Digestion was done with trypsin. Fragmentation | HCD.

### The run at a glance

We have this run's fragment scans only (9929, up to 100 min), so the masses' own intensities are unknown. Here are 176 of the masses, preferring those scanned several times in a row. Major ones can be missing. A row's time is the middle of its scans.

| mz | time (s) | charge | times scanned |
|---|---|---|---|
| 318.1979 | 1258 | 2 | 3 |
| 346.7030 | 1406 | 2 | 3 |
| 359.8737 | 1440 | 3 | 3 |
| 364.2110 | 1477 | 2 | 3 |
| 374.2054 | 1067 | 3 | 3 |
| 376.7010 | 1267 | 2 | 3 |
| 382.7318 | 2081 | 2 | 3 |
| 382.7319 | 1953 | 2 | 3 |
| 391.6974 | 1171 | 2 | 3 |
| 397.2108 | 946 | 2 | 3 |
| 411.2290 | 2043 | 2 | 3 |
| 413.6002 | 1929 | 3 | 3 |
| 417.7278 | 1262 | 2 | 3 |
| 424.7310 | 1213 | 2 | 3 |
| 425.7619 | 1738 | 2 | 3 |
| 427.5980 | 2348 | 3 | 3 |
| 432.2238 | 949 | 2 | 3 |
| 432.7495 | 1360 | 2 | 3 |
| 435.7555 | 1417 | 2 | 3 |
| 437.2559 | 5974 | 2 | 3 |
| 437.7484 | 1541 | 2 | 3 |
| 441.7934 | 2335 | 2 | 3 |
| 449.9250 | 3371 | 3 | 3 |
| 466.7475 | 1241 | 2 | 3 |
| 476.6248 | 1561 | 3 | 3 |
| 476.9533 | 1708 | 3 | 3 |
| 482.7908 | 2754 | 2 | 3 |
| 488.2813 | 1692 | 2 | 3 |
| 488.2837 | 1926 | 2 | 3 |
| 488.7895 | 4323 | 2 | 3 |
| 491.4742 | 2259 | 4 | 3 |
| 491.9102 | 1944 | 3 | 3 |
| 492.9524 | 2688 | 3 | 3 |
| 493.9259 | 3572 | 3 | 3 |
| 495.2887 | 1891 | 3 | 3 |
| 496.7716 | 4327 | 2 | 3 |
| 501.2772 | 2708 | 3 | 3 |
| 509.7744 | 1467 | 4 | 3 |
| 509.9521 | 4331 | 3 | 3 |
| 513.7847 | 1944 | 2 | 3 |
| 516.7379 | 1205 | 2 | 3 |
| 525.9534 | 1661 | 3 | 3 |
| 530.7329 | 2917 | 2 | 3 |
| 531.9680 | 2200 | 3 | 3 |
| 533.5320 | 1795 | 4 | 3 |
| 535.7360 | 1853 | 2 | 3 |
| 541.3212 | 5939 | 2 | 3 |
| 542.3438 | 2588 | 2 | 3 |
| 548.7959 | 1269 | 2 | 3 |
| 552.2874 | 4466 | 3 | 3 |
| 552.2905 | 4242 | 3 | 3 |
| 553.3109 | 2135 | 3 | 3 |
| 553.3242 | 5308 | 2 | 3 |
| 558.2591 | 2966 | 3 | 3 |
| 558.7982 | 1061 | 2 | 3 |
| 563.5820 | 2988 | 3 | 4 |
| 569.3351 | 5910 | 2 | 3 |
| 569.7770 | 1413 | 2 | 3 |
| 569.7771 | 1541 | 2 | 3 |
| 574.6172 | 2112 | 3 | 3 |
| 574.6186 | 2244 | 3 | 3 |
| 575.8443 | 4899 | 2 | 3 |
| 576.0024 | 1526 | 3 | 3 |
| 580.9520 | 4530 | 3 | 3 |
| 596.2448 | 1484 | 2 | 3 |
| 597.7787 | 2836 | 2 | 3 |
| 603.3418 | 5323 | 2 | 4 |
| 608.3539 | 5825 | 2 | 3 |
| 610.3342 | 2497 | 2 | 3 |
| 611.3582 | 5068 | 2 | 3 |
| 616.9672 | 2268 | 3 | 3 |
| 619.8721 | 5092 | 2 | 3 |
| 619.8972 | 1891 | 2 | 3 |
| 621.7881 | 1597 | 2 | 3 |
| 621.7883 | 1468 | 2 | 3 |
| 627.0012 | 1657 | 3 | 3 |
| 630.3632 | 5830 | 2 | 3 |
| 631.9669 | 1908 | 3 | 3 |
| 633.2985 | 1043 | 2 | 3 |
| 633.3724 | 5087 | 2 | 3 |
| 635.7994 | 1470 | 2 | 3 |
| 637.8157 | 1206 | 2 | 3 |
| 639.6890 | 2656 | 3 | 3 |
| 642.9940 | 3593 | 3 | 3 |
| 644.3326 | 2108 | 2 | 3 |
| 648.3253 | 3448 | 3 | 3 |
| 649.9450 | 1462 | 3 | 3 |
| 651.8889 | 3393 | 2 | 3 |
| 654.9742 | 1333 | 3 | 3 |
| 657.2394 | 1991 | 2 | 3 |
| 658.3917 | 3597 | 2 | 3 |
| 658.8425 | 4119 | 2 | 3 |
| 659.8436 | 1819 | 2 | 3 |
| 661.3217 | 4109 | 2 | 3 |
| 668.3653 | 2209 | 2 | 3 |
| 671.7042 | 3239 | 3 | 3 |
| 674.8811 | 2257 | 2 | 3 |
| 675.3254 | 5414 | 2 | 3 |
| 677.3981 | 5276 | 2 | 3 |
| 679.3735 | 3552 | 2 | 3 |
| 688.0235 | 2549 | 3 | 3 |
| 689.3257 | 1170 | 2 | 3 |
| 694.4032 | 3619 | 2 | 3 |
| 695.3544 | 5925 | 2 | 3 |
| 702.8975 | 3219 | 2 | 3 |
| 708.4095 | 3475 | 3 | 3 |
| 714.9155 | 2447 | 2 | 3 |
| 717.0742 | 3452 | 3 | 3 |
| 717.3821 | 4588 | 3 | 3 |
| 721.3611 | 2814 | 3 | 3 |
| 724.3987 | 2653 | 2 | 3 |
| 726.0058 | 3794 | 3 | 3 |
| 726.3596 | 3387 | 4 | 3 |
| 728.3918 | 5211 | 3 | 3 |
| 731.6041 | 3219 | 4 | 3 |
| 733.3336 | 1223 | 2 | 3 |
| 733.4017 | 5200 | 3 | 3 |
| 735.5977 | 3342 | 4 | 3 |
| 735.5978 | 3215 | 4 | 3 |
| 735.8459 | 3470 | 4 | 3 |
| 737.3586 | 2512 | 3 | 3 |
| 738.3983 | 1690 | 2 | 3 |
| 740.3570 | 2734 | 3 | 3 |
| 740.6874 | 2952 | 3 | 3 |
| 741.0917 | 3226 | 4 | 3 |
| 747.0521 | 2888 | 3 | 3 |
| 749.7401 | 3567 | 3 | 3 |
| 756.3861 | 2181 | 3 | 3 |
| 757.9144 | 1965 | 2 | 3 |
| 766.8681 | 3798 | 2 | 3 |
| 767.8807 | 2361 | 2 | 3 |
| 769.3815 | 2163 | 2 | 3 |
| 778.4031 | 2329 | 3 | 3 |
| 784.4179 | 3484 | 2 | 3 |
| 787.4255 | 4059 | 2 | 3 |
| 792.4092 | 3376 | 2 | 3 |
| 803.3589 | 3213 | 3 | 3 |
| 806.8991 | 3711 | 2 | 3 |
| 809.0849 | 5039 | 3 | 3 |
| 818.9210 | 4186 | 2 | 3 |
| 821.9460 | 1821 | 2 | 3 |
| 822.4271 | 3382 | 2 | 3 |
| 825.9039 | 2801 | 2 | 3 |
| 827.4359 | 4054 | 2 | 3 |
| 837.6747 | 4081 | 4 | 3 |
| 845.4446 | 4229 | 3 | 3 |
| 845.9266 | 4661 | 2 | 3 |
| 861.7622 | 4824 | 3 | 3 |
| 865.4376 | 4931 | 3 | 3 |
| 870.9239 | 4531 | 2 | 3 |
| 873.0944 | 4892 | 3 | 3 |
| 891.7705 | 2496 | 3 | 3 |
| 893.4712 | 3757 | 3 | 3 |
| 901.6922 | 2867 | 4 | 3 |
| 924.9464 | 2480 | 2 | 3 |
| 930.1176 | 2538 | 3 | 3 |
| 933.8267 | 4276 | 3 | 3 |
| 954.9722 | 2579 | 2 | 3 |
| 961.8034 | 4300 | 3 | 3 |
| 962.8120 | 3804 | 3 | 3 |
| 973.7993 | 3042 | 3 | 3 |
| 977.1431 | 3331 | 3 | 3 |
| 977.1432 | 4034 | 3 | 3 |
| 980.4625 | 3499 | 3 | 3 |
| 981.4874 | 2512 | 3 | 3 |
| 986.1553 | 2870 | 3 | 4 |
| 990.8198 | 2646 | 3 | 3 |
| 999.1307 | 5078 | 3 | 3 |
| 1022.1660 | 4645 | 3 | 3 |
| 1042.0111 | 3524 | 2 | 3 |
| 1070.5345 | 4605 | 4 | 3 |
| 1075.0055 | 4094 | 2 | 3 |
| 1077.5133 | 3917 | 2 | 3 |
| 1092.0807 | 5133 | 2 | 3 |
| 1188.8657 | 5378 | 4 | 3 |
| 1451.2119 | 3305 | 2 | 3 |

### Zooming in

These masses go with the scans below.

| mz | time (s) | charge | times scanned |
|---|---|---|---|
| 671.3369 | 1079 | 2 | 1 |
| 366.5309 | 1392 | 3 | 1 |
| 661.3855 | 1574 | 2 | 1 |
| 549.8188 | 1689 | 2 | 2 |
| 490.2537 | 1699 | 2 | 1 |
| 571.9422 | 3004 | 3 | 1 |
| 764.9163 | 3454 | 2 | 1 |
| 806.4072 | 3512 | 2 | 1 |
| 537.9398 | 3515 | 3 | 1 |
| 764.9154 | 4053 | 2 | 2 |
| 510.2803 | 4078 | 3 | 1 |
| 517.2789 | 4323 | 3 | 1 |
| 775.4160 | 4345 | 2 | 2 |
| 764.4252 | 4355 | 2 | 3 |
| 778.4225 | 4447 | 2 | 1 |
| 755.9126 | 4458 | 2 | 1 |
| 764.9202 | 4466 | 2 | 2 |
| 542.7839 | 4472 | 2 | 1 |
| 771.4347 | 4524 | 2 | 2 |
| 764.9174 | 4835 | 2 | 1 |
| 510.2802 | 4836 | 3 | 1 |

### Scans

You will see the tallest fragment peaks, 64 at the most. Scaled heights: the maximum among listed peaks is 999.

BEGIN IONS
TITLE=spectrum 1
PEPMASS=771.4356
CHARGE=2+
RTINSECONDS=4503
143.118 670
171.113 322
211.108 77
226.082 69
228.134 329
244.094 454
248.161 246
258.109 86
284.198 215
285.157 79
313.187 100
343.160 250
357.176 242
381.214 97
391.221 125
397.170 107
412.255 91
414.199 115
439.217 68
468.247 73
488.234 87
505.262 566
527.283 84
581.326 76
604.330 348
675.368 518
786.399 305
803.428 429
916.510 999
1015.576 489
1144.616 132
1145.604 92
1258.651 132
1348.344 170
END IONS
Annotation: 916.510: y8+; 143.118: a2+; 505.262: y4+; 675.368: y6+; 1015.576: y9+; 244.094: internal NE; 803.428: y7+; 604.330: y5+; 228.134: internal LN; 171.113: b2+; 786.399: y7-NH3+; 343.160: internal NEV; 248.161: y2+; 357.176: internal LNE; 284.198: b3+; 1144.616: y10+; 391.221: y3+; 313.187: internal LQA; 381.214: b4-NH3+; 412.255: internal VLQA; 488.234: y4-NH3+; 258.109: internal NE[+14.0157]; 527.283: b5+; 285.157: internal AVN; 226.082: internal NE-H2O
Best candidate: GLLNEVLQAVNE[+14.0157]TK
Probability: 0.90

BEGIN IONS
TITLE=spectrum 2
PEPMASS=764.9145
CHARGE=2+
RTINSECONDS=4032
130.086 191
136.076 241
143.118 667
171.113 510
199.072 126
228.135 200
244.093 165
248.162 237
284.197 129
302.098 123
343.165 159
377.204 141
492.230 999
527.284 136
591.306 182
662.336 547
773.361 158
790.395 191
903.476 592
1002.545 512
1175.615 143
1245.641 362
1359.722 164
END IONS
Relative to scan 1, the neutral mass is about 13.04 Da lighter. The peaks in common include that scan's b2+, b3+, b5+ and y2+. Shifted by that mass: scan 1's y4+ to 492.230, y6+ to 662.336, y7+ to 790.395, y8+ to 903.476, y9+ to 1002.545.
Annotation: 492.230: y4+; 143.118: a2+; 903.476: y8+; 662.336: y6+; 1002.545: y9+; 171.113: b2+; 1245.641: y11+; 248.162: y2+; 228.135: internal LN; 790.395: y7+; 130.086: y1-NH3+; 244.093: internal NE; 377.204: y3+; 527.284: b5+; 284.197: b3+
Best candidate: GLLNEVLQAVN[+0.9840]ETK
Probability: 0.99

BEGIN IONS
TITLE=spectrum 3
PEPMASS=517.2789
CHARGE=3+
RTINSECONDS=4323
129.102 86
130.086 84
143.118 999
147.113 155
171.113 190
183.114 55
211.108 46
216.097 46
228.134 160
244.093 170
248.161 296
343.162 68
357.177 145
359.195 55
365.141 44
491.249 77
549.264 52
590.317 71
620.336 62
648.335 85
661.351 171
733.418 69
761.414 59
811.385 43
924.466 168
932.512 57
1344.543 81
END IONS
Annotation: 143.118: a2+; 248.161: y2+; 171.113: b2+; 661.351: y6+; 244.093: internal NE; 228.134: internal LN; 147.113: y1+; 129.102: y1-H2O+; 648.335: b6+; 130.086: y1-NH3+; 491.249: y4+; 590.317: y5+; 733.418: a7+; 343.162: internal VNE; 620.336: a6+; 761.414: b7+; 359.195: y3-H2O+; 549.264: b5+; 216.097: internal NE-CO; 365.141: internal NE[+21.9819]V
Best candidate: GLLNEVLQAVNETK and a sodium ion in place of a proton (+21.982 Da), position not fixed by the fragments
Probability: 0.90

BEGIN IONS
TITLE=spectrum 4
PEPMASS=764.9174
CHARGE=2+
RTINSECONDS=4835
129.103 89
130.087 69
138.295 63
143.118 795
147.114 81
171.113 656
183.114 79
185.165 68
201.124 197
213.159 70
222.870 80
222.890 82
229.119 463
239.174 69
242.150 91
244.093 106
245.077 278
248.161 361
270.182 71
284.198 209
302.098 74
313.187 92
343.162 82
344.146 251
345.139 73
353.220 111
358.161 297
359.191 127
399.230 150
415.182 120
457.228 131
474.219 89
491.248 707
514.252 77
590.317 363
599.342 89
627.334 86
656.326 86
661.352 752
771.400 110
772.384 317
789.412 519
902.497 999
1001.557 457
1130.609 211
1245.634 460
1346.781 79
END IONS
The same precursor as scan 2, but 13 min later. A modification may sit on another residue here, which would move the fragments between the two sites. The peaks in common include scan 2's b2+, b3+, y2+ and y11+.
Annotation: 902.497: y8+; 143.118: a2+; 661.352: y6+; 491.248: y4+; 171.113: b2+; 789.412: y7+; 229.119: internal LN[+0.9840]; 1245.634: y11+; 1001.557: y9+; 590.317: y5+; 248.161: y2+; 772.384: y7-NH3+; 358.161: internal LN[+0.9840]E; 245.077: internal N[+0.9840]E; 344.146: internal N[+0.9840]EV; 1130.609: y10+; 284.198: b3+; 201.124: internal LN[+0.9840]-CO; 457.228: internal LN[+0.9840]EV; 359.191: y3-H2O+; 771.400: y7-H2O+; 244.093: internal NE; 313.187: internal LQA; 242.150: internal LQ; 474.219: y4-NH3+; 599.342: a6+; 129.103: y1-H2O+; 627.334: b6+; 343.162: internal VNE; 147.114: y1+; 345.139: internal NET; 213.159: internal VL; 130.087: y1-NH3+; 185.165: internal VL-CO
Best candidate: GLLN[+0.9840]EVLQAVNETK
Probability: 0.99

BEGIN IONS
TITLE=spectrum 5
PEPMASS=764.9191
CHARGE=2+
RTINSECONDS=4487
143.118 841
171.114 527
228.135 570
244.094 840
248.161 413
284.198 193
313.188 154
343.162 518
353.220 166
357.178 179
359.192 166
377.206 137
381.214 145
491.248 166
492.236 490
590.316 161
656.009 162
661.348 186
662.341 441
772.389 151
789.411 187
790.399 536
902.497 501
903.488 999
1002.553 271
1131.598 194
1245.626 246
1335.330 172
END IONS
The same precursor as scan 4, but 6 min earlier. A modification may sit on another residue here, which would move the fragments between the two sites. Recurring here: scan 4's b2+, b3+, y2+, y4+, y5+, y6+ and y11+.
Annotation: 903.488: y8+; 143.118: a2+; 244.094: internal NE; 228.135: internal LN; 790.399: y7+; 171.114: b2+; 343.162: internal NEV; 248.161: y2+; 1002.553: y9+; 1245.626: y11+; 1131.598: y10+; 284.198: b3+; 661.348: y6+; 357.178: internal LNE; 359.192: y3-H2O+; 491.248: y4+; 590.316: y5+; 772.389: y7-H2O+; 381.214: b4-NH3+; 377.206: y3+
Best candidate: GLLNEVLQ[+0.9840]AVNETK
Probability: 0.80
Not ruled out: GLLNEVLQAVN[+0.9840]ETK 0.10
The doubt is over which residue is modified.

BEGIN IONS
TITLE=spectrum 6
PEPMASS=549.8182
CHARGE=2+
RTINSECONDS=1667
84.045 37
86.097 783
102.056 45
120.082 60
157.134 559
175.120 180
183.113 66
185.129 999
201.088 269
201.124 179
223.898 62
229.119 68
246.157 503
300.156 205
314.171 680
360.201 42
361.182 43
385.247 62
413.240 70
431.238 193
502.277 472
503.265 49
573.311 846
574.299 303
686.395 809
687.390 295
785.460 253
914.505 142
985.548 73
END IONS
Annotation: none
Best candidate: no peptide assigned

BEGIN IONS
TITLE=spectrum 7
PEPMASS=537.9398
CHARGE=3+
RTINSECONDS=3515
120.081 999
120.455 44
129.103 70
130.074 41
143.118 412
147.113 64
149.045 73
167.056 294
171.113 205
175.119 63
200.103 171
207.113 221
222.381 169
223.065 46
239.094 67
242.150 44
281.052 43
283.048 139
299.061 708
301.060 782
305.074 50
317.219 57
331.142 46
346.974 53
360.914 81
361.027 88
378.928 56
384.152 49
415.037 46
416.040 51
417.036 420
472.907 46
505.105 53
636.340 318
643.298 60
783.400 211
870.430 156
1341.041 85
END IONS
Annotation: 120.081: F immonium; 143.118: a2+; 636.340: y6+; 783.400: y7+; 171.113: b2+; 870.430: y8+; 129.103: y1-H2O+; 147.113: y1+; 643.298: b7+; 317.219: y3+; 242.150: b3+
Best candidate: GLAQGTDVSFGS[+27.9949]FGLK
Probability: 0.85

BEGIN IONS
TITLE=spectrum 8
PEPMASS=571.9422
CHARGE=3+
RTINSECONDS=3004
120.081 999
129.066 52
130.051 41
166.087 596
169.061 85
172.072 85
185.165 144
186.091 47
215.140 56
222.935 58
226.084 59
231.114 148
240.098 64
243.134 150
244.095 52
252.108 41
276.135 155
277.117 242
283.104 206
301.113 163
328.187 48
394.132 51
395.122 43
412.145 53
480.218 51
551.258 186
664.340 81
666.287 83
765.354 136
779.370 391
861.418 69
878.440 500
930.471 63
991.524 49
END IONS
Annotation: 120.081: F immonium; 166.087: y1+; 878.440: b8+; 779.370: b7+; 277.117: y2-NH3+; 283.104: internal EGN-H2O; 551.258: b5+; 301.113: internal EGN; 276.135: b5++; 243.134: internal LE; 172.072: internal GN; 664.340: b6+; 861.418: b8-NH3+; 226.084: internal NE-H2O; 215.140: internal LE-CO; 244.095: internal NE; 480.218: internal HNID; 991.524: b9+; 328.187: internal IDV; 252.108: internal HN
Best candidate: LGEHNIDVLEGNEQF
Probability: 0.90

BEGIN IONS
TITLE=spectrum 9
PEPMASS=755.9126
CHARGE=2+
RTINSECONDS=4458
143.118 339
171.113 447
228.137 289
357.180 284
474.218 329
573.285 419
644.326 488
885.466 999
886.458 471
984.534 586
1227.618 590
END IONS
Compared with scan 2, the neutral mass is about 18.00 Da lighter. The peaks in common include scan 2's b2+. Shifted by that mass: that scan's y4+ to 474.218, y6+ to 644.326, y8+ to 885.466, y9+ to 984.534, y11+ to 1227.618.
Annotation: 885.466: y8+; 1227.618: y11+; 984.534: y9+; 644.326: y6+; 171.113: b2+; 573.285: y5+; 143.118: a2+; 474.218: y4+
Best candidate: GLLNEVLQAVN[-17.0265]ETK
Probability: 0.70

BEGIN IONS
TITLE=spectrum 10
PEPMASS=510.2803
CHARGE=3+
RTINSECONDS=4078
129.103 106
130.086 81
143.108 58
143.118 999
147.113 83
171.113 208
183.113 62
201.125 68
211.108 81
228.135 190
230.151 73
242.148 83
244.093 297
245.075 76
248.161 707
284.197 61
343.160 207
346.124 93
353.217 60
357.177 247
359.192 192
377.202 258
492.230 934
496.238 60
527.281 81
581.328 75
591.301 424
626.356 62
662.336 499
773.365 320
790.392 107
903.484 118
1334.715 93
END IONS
The same neutral mass as scan 4, at another charge, but 13 min earlier. A modification may sit on another residue here, which would move the fragments between the two sites. Recurring here: that scan's b2+, b3+, y1+ and y2+.
Annotation: 143.118: a2+; 492.230: y4+; 248.161: y2+; 662.336: y6+; 591.301: y5+; 773.365: y7-NH3+; 244.093: internal NE; 377.202: y3+; 357.177: internal LNE; 171.113: b2+; 343.160: internal NEV; 359.192: y3-H2O+; 228.135: internal LN; 903.484: y8+; 790.392: y7+; 129.103: y1-H2O+; 346.124: internal N[+0.9840]ET; 147.113: y1+; 242.148: internal LQ; 130.086: y1-NH3+; 527.281: b5+; 245.075: internal N[+0.9840]E; 230.151: y2-H2O+; 626.356: b6+; 284.197: b3+
Best candidate: GLLNEVLQAVN[+0.9840]ETK
Probability: 0.99

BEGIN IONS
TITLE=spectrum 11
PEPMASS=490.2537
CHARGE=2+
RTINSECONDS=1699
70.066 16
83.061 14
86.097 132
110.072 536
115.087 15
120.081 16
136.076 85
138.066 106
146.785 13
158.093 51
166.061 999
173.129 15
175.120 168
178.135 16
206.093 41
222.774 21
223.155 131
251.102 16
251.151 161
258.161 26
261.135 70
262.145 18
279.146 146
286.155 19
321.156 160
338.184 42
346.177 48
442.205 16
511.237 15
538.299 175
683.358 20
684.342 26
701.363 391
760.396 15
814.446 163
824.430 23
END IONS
Annotation: 166.061: b1+; 110.072: H immonium; 701.363: y5+; 538.299: y4+; 175.120: y1+; 814.446: y6+; 251.151: a2+; 321.156: y2-NH3+; 279.146: b2+; 86.097: L/I immonium; 138.066: a1+; 136.076: Y immonium; 261.135: b2-H2O+; 158.093: y1-NH3+; 338.184: y2+; 684.342: y5-NH3+; 683.358: y5-H2O+; 442.205: b3+; 251.102: internal YS; 511.237: b4-H2O+
Best candidate: [+27.9949]-HIYSIYR
Probability: 0.90

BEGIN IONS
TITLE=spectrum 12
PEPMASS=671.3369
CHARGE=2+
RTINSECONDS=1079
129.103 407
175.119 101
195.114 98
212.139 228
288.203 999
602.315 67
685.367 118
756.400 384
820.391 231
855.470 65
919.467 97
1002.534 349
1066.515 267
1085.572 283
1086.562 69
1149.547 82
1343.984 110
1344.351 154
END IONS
Annotation: 288.203: y2+; 756.400: y7-CH4SO+; 1002.534: y9-CH4SO+; 1066.515: y9+; 820.391: y7+; 212.139: b2-CH4SO+; 175.119: y1+; 919.467: y8+; 1149.547: b10-H2O+; 602.315: y5+; 855.470: y8-CH4SO+
Best candidate: KM[+15.9949]FVAM[+15.9949]AQDIR
Probability: 0.99

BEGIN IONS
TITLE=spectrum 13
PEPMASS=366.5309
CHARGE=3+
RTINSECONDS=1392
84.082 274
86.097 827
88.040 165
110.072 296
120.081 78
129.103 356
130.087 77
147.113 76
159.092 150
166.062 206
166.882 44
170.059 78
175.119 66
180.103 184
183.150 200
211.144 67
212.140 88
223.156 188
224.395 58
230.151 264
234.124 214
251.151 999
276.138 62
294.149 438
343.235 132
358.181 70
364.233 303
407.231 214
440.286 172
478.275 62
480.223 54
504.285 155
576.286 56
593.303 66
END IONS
Annotation: 251.151: b2+; 86.097: L/I immonium; 294.149: y2+; 129.103: y1-H2O+; 364.233: b3+; 110.072: H immonium; 84.082: K-NH3 immonium; 230.151: y2-CH4SO+; 407.231: y3+; 183.150: internal PI-CO; 223.156: a2+; 440.286: y4-CH4SO+; 88.040: D immonium; 504.285: y4+; 343.235: y3-CH4SO+; 130.087: y1-NH3+; 147.113: y1+; 358.181: y6-H2O++; 211.144: internal PI; 593.303: b5+; 276.138: y2-H2O+; 478.275: b4+; 576.286: b5-NH3+; 480.223: internal HIND
Best candidate: LHINDPIM[+15.9949]K as its M+1 isotope
Probability: 0.60
Not ruled out: LHIDDPIM[+15.9949]K 0.25
More than one peptide fits the precursor and some of the fragments.

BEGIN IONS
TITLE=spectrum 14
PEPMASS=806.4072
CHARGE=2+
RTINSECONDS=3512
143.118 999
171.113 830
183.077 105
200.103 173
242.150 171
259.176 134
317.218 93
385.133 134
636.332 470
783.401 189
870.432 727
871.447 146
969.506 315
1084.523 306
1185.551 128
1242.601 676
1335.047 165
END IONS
Same neutral mass as scan 7, at another charge and at about the same time. Recurring here: scan 7's b2+, b3+, y3+, y6+, y7+ and y8+.
Annotation: 143.118: a2+; 171.113: b2+; 870.432: y8+; 1242.601: y12+; 636.332: y6+; 969.506: y9+; 1084.523: y10+; 783.401: y7+; 200.103: internal AQ; 242.150: b3+; 317.218: y3+
Best candidate: GLAQGTDVSFGS[+27.9949]FGLK
Probability: 0.85

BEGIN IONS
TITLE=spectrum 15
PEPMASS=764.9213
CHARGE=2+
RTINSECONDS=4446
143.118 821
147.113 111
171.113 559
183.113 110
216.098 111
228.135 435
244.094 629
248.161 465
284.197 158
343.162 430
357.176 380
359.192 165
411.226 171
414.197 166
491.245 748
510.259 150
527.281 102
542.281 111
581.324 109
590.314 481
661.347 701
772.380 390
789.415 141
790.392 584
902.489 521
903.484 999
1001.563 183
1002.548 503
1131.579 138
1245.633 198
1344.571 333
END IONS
The same precursor as scan 4, but 6 min earlier. A modification may sit on another residue here, which would move the fragments between the two sites. The peaks in common include scan 4's b2+, b3+, y1+, y2+, y4+, y5+, y6+ and y11+.
Annotation: 903.484: y8+; 143.118: a2+; 491.245: y4+; 661.347: y6+; 244.094: internal NE; 790.392: y7+; 171.113: b2+; 1002.548: y9+; 590.314: y5+; 248.161: y2+; 228.135: internal LN; 343.162: internal NEV; 772.380: y7-H2O+; 357.176: internal LNE; 1245.633: y11+; 414.197: internal Q[+0.9840]AVN; 359.192: y3-H2O+; 284.197: b3+; 510.259: b5-NH3+; 1131.579: y10+; 216.098: internal NE-CO; 147.113: y1+; 527.281: b5+
Best candidate: GLLNEVLQ[+0.9840]AVNETK
Probability: 0.85

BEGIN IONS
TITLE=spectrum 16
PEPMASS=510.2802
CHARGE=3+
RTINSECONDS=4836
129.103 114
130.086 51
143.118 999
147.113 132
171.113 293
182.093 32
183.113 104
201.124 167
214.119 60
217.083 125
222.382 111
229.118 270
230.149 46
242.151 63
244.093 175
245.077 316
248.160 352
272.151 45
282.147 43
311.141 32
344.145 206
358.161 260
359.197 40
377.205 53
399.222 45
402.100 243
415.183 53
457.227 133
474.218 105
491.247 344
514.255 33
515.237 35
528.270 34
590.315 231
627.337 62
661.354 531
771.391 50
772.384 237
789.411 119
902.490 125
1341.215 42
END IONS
Same precursor as scan 10, but 13 min later. A modification may sit on another residue here, which would move the fragments between the two sites. The peaks in common include scan 10's b2+, y1+, y2+ and y3+.
Annotation: 143.118: a2+; 661.354: y6+; 248.160: y2+; 491.247: y4+; 245.077: internal N[+0.9840]E; 171.113: b2+; 229.118: internal LN[+0.9840]; 358.161: internal LN[+0.9840]E; 772.384: y7-NH3+; 590.315: y5+; 344.145: internal N[+0.9840]EV; 244.093: internal NE; 201.124: internal LN[+0.9840]-CO; 457.227: internal LN[+0.9840]EV; 147.113: y1+; 217.083: internal N[+0.9840]E-CO; 902.490: y8+; 789.411: y7+; 129.103: y1-H2O+; 474.218: y4-NH3+; 242.151: internal LQ; 627.337: b6+; 214.119: internal VN; 377.205: y3+; 130.086: y1-NH3+; 230.149: y2-H2O+; 399.222: b4+; 359.197: y3-H2O+; 528.270: b5+
Best candidate: GLLN[+0.9840]EVLQAVNETK
Probability: 0.98

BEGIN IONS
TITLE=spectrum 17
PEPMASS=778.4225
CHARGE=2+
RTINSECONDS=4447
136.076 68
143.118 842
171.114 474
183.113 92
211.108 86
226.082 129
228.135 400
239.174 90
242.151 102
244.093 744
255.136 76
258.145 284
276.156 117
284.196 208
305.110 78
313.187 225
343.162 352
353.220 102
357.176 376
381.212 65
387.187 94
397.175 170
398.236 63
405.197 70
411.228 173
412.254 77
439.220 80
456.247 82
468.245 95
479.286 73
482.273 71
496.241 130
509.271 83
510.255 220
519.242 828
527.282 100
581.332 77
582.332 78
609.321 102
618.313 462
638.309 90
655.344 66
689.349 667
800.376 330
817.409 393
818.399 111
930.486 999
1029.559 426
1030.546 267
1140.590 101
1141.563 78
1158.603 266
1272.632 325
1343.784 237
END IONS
Compared with scan 1, this peptide measures about 13.97 Da heavier. The peaks in common include that scan's b2+, b3+ and b5+. Shifted by that mass: scan 1's y3+ to 405.197, y4+ to 519.242, y5+ to 618.313, y6+ to 689.349, y7+ to 817.409.
Annotation: 930.486: y8+; 143.118: a2+; 519.242: y4+; 244.093: internal NE; 689.349: y6+; 171.114: b2+; 618.313: y5+; 1029.559: y9+; 228.135: internal LN; 817.409: y7+; 357.176: internal LNE; 343.162: internal NEV; 800.376: y7-NH3+; 1272.632: y11+; 258.145: y2-H2O+; 1158.603: y10+; 313.187: internal LQA; 510.255: b5-NH3+; 284.196: b3+; 226.082: internal NE-H2O; 276.156: y2+; 242.151: internal LQ; 609.321: b6-NH3+; 1140.590: y10-H2O+; 527.282: b5+; 387.187: y3-H2O+; 509.271: b5-H2O+; 456.247: internal LNEV; 1141.563: y10-NH3+; 412.254: internal VLQA; 405.197: y3+; 381.212: b4-NH3+; 398.236: b4+
Best candidate: GLLNEVLQAVNET[+27.9949]K
Probability: 0.90

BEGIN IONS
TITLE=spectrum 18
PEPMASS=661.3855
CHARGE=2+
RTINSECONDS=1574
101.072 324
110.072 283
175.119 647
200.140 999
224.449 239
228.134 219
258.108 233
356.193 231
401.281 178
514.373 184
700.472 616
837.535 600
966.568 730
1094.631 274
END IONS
Annotation: 200.140: a2+; 966.568: y8+; 175.119: y1+; 700.472: y6+; 837.535: y7+; 101.072: Q immonium; 110.072: H immonium; 1094.631: y9+; 258.108: internal QE; 356.193: b3+; 228.134: b2+; 514.373: y4+; 401.281: y3+
Best candidate: NLQEHSVILIR
Probability: 0.99

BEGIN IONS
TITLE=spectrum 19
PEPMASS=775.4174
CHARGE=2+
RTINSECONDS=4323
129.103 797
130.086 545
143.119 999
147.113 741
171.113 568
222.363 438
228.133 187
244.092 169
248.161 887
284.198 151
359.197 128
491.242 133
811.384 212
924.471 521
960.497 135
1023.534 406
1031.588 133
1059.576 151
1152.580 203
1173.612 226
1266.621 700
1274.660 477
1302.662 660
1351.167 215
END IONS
Annotation: none
Best candidate: unknown

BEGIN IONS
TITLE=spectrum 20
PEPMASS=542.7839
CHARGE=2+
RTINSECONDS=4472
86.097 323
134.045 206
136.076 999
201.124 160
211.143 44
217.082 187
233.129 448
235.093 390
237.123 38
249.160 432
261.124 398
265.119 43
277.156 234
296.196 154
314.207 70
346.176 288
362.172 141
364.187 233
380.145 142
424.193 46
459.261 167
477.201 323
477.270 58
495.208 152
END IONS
Annotation: 136.076: Y immonium; 233.129: internal PY-CO; 249.160: a2+; 261.124: internal PY; 235.093: y2+; 477.201: y4-H2O+; 86.097: L/I immonium; 346.176: b3-H2O+; 277.156: b2+; 364.187: b3+; 134.045: y1+; 217.082: y2-H2O+; 459.261: b4-H2O+; 201.124: internal LS; 296.196: internal LSL-H2O; 495.208: y4+; 380.145: y3-H2O+; 362.172: internal PYT; 314.207: internal LSL; 477.270: b4+; 211.143: internal LP; 265.119: internal YT; 237.123: internal YT-CO
Best candidate: YLSLLPYTD
Probability: 0.99

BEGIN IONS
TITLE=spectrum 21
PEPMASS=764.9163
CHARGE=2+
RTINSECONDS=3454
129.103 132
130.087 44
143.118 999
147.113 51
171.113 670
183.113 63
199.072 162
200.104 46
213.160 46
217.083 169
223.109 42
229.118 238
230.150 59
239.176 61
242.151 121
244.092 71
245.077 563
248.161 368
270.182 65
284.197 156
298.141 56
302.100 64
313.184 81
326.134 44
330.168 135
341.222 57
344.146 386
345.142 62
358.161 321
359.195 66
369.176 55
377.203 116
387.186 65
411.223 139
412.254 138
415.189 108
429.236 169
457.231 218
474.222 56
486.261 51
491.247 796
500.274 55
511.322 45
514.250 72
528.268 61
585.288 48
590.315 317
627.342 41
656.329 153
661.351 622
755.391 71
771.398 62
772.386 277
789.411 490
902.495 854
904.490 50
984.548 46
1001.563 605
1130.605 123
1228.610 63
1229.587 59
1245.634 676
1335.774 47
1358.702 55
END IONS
The same neutral mass as scan 16, at another charge, but 23 min earlier. Recurring here: scan 16's y1+, y2+, y3+, y4+, y5+, y6+, y7+ and y8+.
Annotation: 143.118: a2+; 902.495: y8+; 491.247: y4+; 1245.634: y11+; 171.113: b2+; 661.351: y6+; 1001.563: y9+; 245.077: internal N[+0.9840]E; 789.411: y7+; 344.146: internal N[+0.9840]EV; 248.161: y2+; 358.161: internal LN[+0.9840]E; 590.315: y5+; 772.386: y7-NH3+; 229.118: internal LN[+0.9840]; 457.231: internal LN[+0.9840]EV; 217.083: internal N[+0.9840]E-CO; 284.197: b3+; 412.254: internal VLQA; 129.103: y1-H2O+; 1130.605: y10+; 242.151: internal LQ; 377.203: y3+; 244.092: internal NE; 359.195: y3-H2O+; 1228.610: y11-NH3+; 345.142: internal NET; 771.398: y7-H2O+; 528.268: b5+; 230.150: y2-H2O+; 474.222: y4-NH3+; 500.274: a5+; 147.113: y1+; 200.104: internal QA; 213.160: internal VL; 326.134: internal N[+0.9840]EV-H2O; 130.087: y1-NH3+; 627.342: b6+
Best candidate: GLLN[+0.9840]EVLQAVNETK
Probability: 0.99

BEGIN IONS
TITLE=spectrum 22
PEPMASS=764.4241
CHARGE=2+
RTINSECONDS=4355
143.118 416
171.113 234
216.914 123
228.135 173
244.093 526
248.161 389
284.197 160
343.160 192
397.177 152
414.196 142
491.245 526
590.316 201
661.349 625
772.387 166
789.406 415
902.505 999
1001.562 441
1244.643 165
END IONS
Against scan 2, this peptide measures about 0.98 Da lighter. The peaks in common include that scan's b2+, b3+ and y2+. Shifted by that mass: that scan's y4+ to 491.245, y6+ to 661.349, y7+ to 789.406, y8+ to 902.505, y9+ to 1001.562.
Annotation: 902.505: y8+; 661.349: y6+; 244.093: internal NE; 491.245: y4+; 1001.562: y9+; 143.118: a2+; 789.406: y7+; 248.161: y2+; 171.113: b2+; 590.316: y5+; 343.160: internal NEV; 228.135: internal LN; 772.387: y7-NH3+; 1244.643: y11+; 284.197: b3+; 414.196: internal AVNE
Best candidate: GLLNEVLQAVNETK
Probability: 0.99

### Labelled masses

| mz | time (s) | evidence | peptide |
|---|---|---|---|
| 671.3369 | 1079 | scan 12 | KM[+15.9949]FVAM[+15.9949]AQDIR |
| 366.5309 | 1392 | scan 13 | LHINDPIM[+15.9949]K as its M+1 isotope (uncertain) |
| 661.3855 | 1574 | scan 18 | NLQEHSVILIR |
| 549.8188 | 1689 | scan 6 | not assigned |
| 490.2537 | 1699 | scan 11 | [+27.9949]-HIYSIYR |
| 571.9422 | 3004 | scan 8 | LGEHNIDVLEGNEQF |
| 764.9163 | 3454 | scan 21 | GLLN[+0.9840]EVLQAVNETK |
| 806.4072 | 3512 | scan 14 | GLAQGTDVSFGS[+27.9949]FGLK |
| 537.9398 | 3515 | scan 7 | GLAQGTDVSFGS[+27.9949]FGLK |
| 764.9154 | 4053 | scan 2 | GLLNEVLQAVN[+0.9840]ETK |
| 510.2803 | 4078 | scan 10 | GLLNEVLQAVN[+0.9840]ETK |
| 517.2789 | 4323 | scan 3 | GLLNEVLQAVNETK with a sodium ion in place of a proton (+21.982 Da) (unlocalised) |
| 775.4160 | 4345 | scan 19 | not assigned |
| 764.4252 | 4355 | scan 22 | GLLNEVLQAVNETK |
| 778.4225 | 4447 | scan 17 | GLLNEVLQAVNET[+27.9949]K |
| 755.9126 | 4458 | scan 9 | GLLNEVLQAVN[-17.0265]ETK (uncertain) |
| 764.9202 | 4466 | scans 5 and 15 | GLLNEVLQ[+0.9840]AVNETK |
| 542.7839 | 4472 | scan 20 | YLSLLPYTD |
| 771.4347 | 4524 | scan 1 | GLLNEVLQAVNE[+14.0157]TK |
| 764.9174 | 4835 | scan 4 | GLLN[+0.9840]EVLQAVNETK |
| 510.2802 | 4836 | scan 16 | GLLN[+0.9840]EVLQAVNETK |